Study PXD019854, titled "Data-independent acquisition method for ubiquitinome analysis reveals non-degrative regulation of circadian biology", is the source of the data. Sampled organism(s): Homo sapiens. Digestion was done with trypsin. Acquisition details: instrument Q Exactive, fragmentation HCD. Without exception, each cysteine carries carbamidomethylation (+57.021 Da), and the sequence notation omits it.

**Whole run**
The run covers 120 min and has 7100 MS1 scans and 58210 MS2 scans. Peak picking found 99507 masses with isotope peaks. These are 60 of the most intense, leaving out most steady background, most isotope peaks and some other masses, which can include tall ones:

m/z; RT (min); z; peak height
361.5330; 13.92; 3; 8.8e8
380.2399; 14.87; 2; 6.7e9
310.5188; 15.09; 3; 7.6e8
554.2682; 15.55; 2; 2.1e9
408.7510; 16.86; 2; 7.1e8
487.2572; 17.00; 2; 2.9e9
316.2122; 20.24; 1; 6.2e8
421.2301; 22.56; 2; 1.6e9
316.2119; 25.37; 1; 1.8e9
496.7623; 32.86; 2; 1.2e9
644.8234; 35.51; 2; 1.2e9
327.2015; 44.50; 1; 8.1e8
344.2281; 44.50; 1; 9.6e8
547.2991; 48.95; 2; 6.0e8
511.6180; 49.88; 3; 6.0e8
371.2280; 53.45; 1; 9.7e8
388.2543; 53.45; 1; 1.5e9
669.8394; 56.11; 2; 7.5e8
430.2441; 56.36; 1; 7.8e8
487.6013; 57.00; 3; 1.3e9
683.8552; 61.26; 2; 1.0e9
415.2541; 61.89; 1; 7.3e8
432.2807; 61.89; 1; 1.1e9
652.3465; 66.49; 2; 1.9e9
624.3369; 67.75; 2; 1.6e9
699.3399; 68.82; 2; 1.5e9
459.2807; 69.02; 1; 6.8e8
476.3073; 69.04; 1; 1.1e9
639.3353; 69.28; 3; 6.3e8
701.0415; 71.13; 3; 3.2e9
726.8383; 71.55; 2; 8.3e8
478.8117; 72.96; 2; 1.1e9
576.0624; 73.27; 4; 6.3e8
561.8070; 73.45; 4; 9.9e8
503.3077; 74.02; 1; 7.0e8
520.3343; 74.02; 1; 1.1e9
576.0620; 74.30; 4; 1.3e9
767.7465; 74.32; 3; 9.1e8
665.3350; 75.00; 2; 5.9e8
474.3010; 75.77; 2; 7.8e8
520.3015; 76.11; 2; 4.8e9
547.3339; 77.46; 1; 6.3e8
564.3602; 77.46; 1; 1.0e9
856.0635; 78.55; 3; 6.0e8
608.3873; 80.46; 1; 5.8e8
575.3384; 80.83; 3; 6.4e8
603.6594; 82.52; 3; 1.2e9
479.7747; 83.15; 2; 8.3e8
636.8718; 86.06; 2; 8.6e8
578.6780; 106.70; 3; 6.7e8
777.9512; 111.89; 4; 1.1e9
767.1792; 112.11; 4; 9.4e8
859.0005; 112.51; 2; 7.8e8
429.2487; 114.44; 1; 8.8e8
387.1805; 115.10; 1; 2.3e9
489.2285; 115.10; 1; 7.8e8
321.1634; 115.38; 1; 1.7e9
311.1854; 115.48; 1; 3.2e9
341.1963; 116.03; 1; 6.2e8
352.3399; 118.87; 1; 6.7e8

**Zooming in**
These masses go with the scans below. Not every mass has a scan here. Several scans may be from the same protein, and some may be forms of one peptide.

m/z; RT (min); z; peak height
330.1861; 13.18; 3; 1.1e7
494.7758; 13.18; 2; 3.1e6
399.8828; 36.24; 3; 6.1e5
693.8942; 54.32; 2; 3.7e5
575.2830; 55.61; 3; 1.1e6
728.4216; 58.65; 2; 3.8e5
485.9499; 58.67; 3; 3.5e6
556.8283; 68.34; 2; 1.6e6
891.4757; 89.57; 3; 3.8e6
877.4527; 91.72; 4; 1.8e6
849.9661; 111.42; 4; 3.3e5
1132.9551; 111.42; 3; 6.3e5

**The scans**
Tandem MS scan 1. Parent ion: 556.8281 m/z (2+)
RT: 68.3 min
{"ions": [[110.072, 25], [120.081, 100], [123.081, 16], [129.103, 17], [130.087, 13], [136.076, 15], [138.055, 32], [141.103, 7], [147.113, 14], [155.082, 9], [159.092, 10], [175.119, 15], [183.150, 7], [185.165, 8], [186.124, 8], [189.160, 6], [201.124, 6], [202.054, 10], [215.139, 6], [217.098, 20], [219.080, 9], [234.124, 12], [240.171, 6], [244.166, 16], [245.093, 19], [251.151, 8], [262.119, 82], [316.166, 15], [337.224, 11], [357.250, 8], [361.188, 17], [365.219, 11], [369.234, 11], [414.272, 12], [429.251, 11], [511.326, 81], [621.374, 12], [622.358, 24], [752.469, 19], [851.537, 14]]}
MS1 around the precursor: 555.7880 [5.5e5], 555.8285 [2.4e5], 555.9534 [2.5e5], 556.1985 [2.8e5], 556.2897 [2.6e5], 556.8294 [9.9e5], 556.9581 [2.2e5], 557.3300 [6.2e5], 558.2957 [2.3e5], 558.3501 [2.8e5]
First choice: FNVIQPGPIK
Probability correct: 0.99
From: 2,4-dienoyl-CoA reductase [(3E)-enoyl-CoA-producing], mitochondrial (DECR1, Q16698)
Fragment assignments: {"120.08": "imm F", "129.10": "y1-H2O", "130.09": "y1-NH3", "147.11": "y1", "155.08": "PG internal", "234.12": "a2", "245.09": "b2-NH3", "262.12": "b2", "357.25": "y3", "361.19": "b3", "365.22": "PGPI internal", "414.27": "y4", "511.33": "y5", "622.36": "y6-NH3", "752.47": "y7", "851.54": "y8"}

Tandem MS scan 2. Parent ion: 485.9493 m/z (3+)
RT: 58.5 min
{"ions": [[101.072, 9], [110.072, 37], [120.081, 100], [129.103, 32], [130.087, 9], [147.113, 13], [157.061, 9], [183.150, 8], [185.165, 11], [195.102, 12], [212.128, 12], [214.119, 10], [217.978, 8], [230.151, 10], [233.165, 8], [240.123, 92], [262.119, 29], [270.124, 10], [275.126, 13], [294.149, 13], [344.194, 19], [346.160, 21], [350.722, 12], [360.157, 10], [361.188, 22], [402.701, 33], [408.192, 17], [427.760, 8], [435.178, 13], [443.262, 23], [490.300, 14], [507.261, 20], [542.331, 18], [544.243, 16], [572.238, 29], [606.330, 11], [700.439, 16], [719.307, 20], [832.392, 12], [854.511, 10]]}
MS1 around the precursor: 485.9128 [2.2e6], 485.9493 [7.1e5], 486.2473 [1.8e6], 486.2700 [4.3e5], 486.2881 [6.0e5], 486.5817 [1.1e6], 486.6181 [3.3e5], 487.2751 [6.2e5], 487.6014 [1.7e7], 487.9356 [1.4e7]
Compared with scan 1, the neutral mass is about 343.18 Da heavier. Recurring here: scan 1's b2, b3 and y1. Shifted by that mass: that scan's y3 to 700.44 (y5 here), y5 to 854.51 (y7 here).
First choice: FNVIQPGPIK[+114.0429]TK
Probability correct: 0.99
From: 2,4-dienoyl-CoA reductase [(3E)-enoyl-CoA-producing], mitochondrial (DECR1, Q16698)
Fragment assignments: {"101.07": "imm Q", "120.08": "imm F", "129.10": "y1-H2O", "130.09": "y1-NH3", "147.11": "y1", "230.15": "y2-H2O", "262.12": "b2", "350.72": "y5++", "361.19": "b3", "427.76": "y7++", "490.30": "y3", "700.44": "y5", "854.51": "y7"}

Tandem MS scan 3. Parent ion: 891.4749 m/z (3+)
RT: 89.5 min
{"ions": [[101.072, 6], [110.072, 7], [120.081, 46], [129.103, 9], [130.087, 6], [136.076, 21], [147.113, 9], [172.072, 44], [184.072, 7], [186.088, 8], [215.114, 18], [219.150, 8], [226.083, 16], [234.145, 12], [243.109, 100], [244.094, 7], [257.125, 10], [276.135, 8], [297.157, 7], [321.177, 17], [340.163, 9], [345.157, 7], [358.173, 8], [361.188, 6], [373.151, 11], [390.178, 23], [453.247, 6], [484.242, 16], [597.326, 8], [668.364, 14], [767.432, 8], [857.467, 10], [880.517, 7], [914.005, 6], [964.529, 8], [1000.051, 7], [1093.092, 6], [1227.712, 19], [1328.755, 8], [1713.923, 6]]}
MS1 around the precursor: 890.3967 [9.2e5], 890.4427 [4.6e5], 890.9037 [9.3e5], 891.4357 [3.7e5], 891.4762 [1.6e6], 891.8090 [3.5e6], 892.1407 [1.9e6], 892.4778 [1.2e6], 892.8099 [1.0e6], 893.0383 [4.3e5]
First choice: NGAFVNAATLGAQETPLHLVALYSSK
Probability correct: 0.99
From: Rabankyrin-5 (ANKFY1, Q9P2R3)
Fragment assignments: {"101.07": "imm Q", "110.07": "imm H", "120.08": "imm F", "129.10": "y1-H2O", "130.09": "y1-NH3", "136.08": "imm Y", "147.11": "y1", "172.07": "b2", "186.09": "NA internal", "215.11": "a3", "226.08": "b3-NH3", "234.15": "y2", "243.11": "b3", "257.13": "NAA internal", "276.14": "GAF internal", "321.18": "y3", "358.17": "NAAT internal", "361.19": "FVN internal", "373.15": "b4-NH3", "390.18": "b4", "484.24": "y4", "597.33": "y5", "668.36": "y6", "767.43": "y7", "857.47": "y16++", "880.52": "y8", "914.01": "y17++", "964.53": "y18++", "1000.05": "y19++", "1227.71": "y11", "1328.76": "y12", "1713.92": "y16"}

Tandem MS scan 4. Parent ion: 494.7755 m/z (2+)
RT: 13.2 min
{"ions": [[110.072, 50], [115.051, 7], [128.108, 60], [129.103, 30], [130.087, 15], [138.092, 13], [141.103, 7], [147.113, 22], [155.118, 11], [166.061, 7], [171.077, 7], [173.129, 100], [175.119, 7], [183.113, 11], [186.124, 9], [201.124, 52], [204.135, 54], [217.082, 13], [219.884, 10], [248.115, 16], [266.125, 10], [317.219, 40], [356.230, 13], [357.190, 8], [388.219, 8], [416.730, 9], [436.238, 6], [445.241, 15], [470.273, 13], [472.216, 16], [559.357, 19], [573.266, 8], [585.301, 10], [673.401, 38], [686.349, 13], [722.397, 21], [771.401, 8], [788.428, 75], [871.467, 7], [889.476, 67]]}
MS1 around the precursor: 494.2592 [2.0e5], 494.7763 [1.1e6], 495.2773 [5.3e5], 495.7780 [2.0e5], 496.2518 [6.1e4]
First choice: VTDNK[+114.0429]LGK
Probability correct: 0.99
From: Folliculin-interacting protein 1 (FNIP1, Q8TF40)
Fragment assignments: {"129.10": "y1-H2O", "130.09": "y1-NH3", "147.11": "y1", "173.13": "a2", "183.11": "b2-H2O", "186.12": "y2-H2O", "201.12": "b2", "204.14": "y2", "217.08": "TD internal", "317.22": "y3", "356.23": "K[+114.0429]L internal", "357.19": "NK[+114.0429] internal", "436.24": "y7-H2O++", "445.24": "y7++", "470.27": "NK[+114.0429]L internal", "472.22": "DNK[+114.0429] internal", "559.36": "y4", "573.27": "TDNK[+114.0429] internal", "585.30": "DNK[+114.0429]L internal", "673.40": "y5", "771.40": "y6-NH3", "788.43": "y6", "871.47": "y7-H2O", "889.48": "y7"}

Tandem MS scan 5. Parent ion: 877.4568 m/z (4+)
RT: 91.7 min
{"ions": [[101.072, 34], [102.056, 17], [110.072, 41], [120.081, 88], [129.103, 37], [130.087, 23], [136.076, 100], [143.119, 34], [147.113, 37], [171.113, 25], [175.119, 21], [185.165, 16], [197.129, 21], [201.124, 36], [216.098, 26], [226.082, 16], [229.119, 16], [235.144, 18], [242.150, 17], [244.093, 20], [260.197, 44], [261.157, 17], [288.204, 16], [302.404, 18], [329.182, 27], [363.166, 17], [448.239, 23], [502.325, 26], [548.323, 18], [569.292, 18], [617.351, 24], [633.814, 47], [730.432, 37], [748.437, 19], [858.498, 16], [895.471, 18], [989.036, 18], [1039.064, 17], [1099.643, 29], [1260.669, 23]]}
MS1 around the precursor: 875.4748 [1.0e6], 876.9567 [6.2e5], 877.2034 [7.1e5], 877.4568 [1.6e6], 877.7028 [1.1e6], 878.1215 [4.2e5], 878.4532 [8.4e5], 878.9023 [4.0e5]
First choice: TPLHVSIM[+15.9949]AGNEYVFSQLLQCK[+114.0429]QLDLELK with an M+2 precursor
Probability correct: 0.90
From: Rabankyrin-5 (ANKFY1, Q9P2R3)
Fragment assignments: {"101.07": "imm Q", "102.06": "imm E", "110.07": "imm H", "120.08": "imm F", "129.10": "y1-H2O", "130.09": "y1-NH3", "136.08": "imm Y", "147.11": "y1", "171.11": "a2", "201.12": "SI internal", "216.10": "SQ internal", "226.08": "NE-H2O internal", "229.12": "LD internal", "242.15": "QL internal", "244.09": "NE internal", "260.20": "y2", "329.18": "SQL internal", "363.17": "FSQ internal", "448.24": "b8++", "502.33": "y4", "548.32": "b5", "569.29": "b11++", "617.35": "y5", "633.81": "b12++", "730.43": "y6", "748.44": "b7", "858.50": "y7", "895.47": "b8", "989.04": "y15++", "1260.67": "y9"}

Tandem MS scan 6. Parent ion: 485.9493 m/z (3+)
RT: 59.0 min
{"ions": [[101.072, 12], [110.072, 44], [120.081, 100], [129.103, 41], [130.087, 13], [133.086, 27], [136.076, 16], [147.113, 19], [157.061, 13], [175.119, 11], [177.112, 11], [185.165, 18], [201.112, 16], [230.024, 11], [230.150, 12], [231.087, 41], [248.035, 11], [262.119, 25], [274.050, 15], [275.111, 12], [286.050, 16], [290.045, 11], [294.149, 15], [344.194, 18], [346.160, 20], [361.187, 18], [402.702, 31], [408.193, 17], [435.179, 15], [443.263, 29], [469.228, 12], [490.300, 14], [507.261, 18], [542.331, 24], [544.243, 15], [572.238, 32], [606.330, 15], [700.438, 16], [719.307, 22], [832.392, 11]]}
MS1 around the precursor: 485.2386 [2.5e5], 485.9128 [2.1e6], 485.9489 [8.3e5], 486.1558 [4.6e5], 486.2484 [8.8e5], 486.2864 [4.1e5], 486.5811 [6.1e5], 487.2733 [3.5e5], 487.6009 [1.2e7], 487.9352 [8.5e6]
The same precursor as scan 2. The peaks in common include that scan's b2, b3, y1, y3 and y5.
First choice: FNVIQPGPIK[+114.0429]TK
Probability correct: 0.90
From: 2,4-dienoyl-CoA reductase [(3E)-enoyl-CoA-producing], mitochondrial (DECR1, Q16698)
Fragment assignments: {"101.07": "imm Q", "120.08": "imm F", "129.10": "y1-H2O", "130.09": "y1-NH3", "147.11": "y1", "230.15": "y2-H2O", "262.12": "b2", "361.19": "b3", "490.30": "y3", "700.44": "y5"}

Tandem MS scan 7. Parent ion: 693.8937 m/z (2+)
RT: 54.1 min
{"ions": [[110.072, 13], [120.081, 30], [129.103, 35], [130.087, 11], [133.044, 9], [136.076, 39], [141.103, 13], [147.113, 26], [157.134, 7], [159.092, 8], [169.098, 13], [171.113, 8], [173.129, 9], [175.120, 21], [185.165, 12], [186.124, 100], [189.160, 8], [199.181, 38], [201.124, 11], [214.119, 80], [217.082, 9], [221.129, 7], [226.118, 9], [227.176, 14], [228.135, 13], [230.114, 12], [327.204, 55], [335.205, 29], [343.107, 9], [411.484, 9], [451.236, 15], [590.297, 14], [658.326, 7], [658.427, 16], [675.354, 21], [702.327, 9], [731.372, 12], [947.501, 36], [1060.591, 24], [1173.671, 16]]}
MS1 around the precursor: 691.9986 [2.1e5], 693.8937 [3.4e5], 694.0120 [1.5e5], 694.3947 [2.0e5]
First choice: NVLICEGK[+114.0429]LVK
Probability correct: 0.99
From: Platelet-derived growth factor receptor beta (PDGFRB, P09619)
Fragment assignments: {"129.10": "y1-H2O", "130.09": "y1-NH3", "133.04": "imm C(cam)", "147.11": "y1", "186.12": "a2", "199.18": "LI-CO internal", "214.12": "b2", "227.18": "LI internal", "327.20": "b3", "658.43": "y5", "947.50": "y7", "1060.59": "y8", "1173.67": "y9"}

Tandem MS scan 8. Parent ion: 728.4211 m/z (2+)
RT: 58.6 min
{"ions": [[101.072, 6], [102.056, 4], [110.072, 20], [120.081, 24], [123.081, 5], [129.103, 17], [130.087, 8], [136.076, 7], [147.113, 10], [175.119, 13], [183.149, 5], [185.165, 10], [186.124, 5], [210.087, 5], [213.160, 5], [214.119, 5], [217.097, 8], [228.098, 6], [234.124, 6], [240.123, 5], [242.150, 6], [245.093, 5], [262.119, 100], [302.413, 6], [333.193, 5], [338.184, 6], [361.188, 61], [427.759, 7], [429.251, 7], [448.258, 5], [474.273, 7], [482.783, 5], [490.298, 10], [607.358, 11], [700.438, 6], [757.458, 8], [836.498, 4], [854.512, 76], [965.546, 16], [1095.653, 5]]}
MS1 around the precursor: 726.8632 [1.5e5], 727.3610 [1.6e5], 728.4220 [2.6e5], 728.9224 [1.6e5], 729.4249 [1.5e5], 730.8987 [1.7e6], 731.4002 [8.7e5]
Same neutral mass as scan 2, at another charge and at about the same time. Recurring here: that scan's b2, b3, y1, y3, y5, y7 and y7++.
First choice: FNVIQPGPIK[+114.0429]TK
Probability correct: 0.99
From: 2,4-dienoyl-CoA reductase [(3E)-enoyl-CoA-producing], mitochondrial (DECR1, Q16698)
Fragment assignments: {"101.07": "imm Q", "120.08": "imm F", "129.10": "y1-H2O", "130.09": "y1-NH3", "147.11": "y1", "185.17": "VI-CO internal", "186.12": "NV-CO internal", "213.16": "VI internal", "214.12": "NV internal", "234.12": "a2", "242.15": "IQ internal", "245.09": "b2-NH3", "262.12": "b2", "333.19": "a3", "361.19": "b3", "427.76": "y7++", "474.27": "b4", "482.78": "y8-H2O++", "490.30": "y3", "607.36": "PGPIK[+114.0429] internal", "700.44": "y5", "757.46": "y6", "836.50": "y7-H2O", "854.51": "y7", "965.55": "y8-NH3", "1095.65": "y9"}

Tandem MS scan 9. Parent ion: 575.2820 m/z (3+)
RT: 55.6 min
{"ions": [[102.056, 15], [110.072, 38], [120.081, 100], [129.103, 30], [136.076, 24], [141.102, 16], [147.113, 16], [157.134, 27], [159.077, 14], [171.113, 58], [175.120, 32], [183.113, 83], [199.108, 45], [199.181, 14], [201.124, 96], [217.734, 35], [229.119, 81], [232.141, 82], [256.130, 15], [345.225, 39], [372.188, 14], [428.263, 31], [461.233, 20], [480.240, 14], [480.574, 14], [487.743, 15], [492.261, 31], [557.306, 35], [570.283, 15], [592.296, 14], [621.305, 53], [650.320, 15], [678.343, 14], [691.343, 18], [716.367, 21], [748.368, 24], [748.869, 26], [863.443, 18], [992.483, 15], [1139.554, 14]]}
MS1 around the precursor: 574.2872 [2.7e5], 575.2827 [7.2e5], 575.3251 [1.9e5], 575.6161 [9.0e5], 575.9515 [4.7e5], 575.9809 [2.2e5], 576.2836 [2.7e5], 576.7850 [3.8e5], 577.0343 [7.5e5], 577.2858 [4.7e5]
First choice: LDPTGTFEK[+114.0429]EM[+15.9949]IGR
Probability correct: 0.99
From: 2,4-dienoyl-CoA reductase [(3E)-enoyl-CoA-producing], mitochondrial (DECR1, Q16698)
Fragment assignments: {"102.06": "imm E", "120.08": "imm F", "159.08": "TG internal", "171.11": "IG internal", "175.12": "y1", "199.11": "PT internal", "201.12": "a2", "229.12": "b2", "232.14": "y2", "256.13": "PTG internal", "345.23": "y3", "372.19": "EK[+114.0429] internal", "428.26": "y4-CH4SO", "487.74": "y7-H2O++", "492.26": "y4", "557.31": "y5-CH4SO", "570.28": "y8++", "621.31": "y5", "716.37": "y12-CH4SO++", "748.37": "y12++", "748.87": "y12++ M+1", "863.44": "y6", "992.48": "y7", "1139.55": "y8"}

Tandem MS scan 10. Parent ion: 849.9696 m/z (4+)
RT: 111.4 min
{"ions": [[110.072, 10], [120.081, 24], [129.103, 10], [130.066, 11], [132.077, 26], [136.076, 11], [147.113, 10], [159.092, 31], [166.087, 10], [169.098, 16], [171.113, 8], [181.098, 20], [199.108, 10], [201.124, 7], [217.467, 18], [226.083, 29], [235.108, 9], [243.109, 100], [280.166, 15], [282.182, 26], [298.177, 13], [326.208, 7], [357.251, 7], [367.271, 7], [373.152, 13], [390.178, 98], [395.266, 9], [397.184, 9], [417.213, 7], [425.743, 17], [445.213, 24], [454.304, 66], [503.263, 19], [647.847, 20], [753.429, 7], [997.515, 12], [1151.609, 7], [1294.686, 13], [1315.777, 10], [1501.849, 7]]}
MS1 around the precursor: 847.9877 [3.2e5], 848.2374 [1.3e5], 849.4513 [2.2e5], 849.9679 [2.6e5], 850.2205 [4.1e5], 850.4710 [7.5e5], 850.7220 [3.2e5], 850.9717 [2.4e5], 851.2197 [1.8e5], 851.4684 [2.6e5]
First choice: NQFLPALITAVLTNHLAWVPTVM[+15.9949]PNGQPPIK
Probability correct: 0.90
From: Folliculin-interacting protein 1 (FNIP1, Q8TF40)
Fragment assignments: {"110.07": "imm H", "120.08": "imm F", "129.10": "y1-H2O", "147.11": "y1", "159.09": "imm W", "169.10": "PA internal", "171.11": "AV internal", "181.10": "PT-H2O internal", "199.11": "PT internal", "201.12": "TV internal", "226.08": "b2-NH3", "243.11": "b2", "280.17": "VPT-H2O internal", "282.18": "LPA internal", "298.18": "VPT internal", "357.25": "y3", "373.15": "b3-NH3", "390.18": "b3", "395.27": "LPAL internal", "397.18": "PNGQ internal", "425.74": "y8++", "445.21": "PTVM[+15.9949] internal", "454.30": "y4", "503.26": "b4", "647.85": "y12++", "753.43": "y7", "997.52": "y9", "1294.69": "y12"}

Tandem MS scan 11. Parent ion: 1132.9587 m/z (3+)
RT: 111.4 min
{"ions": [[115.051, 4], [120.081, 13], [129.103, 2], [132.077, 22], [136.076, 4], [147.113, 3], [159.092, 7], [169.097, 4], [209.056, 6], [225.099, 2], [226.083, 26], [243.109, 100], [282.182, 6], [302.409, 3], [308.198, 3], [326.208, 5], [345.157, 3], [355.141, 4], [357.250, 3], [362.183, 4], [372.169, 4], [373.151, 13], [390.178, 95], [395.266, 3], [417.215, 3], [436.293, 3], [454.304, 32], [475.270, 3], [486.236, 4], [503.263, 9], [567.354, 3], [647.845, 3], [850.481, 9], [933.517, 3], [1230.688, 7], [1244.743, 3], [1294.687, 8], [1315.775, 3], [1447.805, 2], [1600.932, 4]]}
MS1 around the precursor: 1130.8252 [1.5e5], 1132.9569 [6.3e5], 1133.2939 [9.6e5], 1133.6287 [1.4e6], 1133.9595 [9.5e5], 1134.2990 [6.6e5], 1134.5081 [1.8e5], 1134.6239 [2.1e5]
Same neutral mass as scan 10, in a different charge state and at about the same time. The peaks in common include scan 10's b2, b3, b4, y1, y3, y4, y12 and y12++.
First choice: NQFLPALITAVLTNHLAWVPTVM[+15.9949]PNGQPPIK
Probability correct: 0.90
From: Folliculin-interacting protein 1 (FNIP1, Q8TF40)
Fragment assignments: {"120.08": "imm F", "129.10": "y1-H2O", "147.11": "y1", "159.09": "imm W", "169.10": "PA internal", "225.10": "b2-H2O", "226.08": "b2-NH3", "243.11": "b2", "282.18": "LPA internal", "308.20": "PPI internal", "357.25": "y3", "362.18": "a3", "372.17": "b3-H2O", "373.15": "b3-NH3", "390.18": "b3", "395.27": "LPAL internal", "436.29": "y4-H2O", "454.30": "y4", "475.27": "a4", "486.24": "b4-NH3", "503.26": "b4", "567.35": "PALITA internal", "647.85": "y12++", "850.48": "y8", "933.52": "y9-CH4SO", "1230.69": "y12-CH4SO", "1294.69": "y12", "1447.81": "y27++"}

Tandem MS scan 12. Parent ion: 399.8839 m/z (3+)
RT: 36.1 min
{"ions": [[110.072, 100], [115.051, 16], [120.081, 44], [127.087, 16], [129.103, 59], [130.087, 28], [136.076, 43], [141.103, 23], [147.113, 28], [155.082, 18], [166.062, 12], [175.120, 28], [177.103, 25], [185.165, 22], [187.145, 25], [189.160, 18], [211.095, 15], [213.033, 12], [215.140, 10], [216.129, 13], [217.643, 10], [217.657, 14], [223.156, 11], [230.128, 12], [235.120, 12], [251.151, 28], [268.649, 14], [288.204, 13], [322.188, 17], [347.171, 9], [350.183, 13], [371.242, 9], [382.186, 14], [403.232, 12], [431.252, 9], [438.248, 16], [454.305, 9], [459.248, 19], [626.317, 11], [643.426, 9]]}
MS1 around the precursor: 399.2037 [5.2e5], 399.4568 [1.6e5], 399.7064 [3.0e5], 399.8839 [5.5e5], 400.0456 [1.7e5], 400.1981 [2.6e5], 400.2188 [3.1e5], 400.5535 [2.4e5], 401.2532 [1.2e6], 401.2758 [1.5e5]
First choice: HLAHIASFSSK
Probability correct: 0.99
From: Rho GTPase-activating protein 31 (ARHGAP31, Q2M1Z3)
Fragment assignments: {"110.07": "imm H", "120.08": "imm F", "129.10": "y1-H2O", "130.09": "y1-NH3", "147.11": "y1", "223.16": "a2", "230.13": "b4++", "251.15": "b2", "322.19": "b3", "431.25": "a4", "459.25": "b4", "626.32": "y6"}

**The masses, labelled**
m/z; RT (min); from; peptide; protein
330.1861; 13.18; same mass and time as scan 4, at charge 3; VTDNK[+114.0429]LGK; FNIP1
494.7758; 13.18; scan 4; VTDNK[+114.0429]LGK; FNIP1
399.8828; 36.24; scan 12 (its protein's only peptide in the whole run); HLAHIASFSSK; ARHGAP31 (rests on one peptide)
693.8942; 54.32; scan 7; NVLICEGK[+114.0429]LVK; PDGFRB
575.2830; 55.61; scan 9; LDPTGTFEK[+114.0429]EM[+15.9949]IGR; DECR1
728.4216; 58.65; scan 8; FNVIQPGPIK[+114.0429]TK; DECR1
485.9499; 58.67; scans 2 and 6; FNVIQPGPIK[+114.0429]TK; DECR1
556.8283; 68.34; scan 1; FNVIQPGPIK; DECR1
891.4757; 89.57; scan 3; NGAFVNAATLGAQETPLHLVALYSSK; ANKFY1
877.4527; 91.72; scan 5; TPLHVSIM[+15.9949]AGNEYVFSQLLQCK[+114.0429]QLDLELK with an M+2 precursor; ANKFY1
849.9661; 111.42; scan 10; NQFLPALITAVLTNHLAWVPTVM[+15.9949]PNGQPPIK; FNIP1
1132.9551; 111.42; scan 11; NQFLPALITAVLTNHLAWVPTVM[+15.9949]PNGQPPIK; FNIP1

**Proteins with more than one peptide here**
- Scans 1, 2, 6, 8 and 9: 3 peptides of 2,4-dienoyl-CoA reductase [(3E)-enoyl-CoA-producing], mitochondrial (DECR1, Q16698). These scans cover residues 235-246 and 252-265 of its 335 residues.
- Scans 3 and 5: 2 peptides of Rabankyrin-5 (ANKFY1, Q9P2R3). These scans cover residues 311-336 and 369-397 of its 1169 residues.
- Scans 4, 10 and 11: 2 peptides of Folliculin-interacting protein 1 (FNIP1, Q8TF40). These scans cover residues 449-479 and 1068-1075 of its 1166 residues.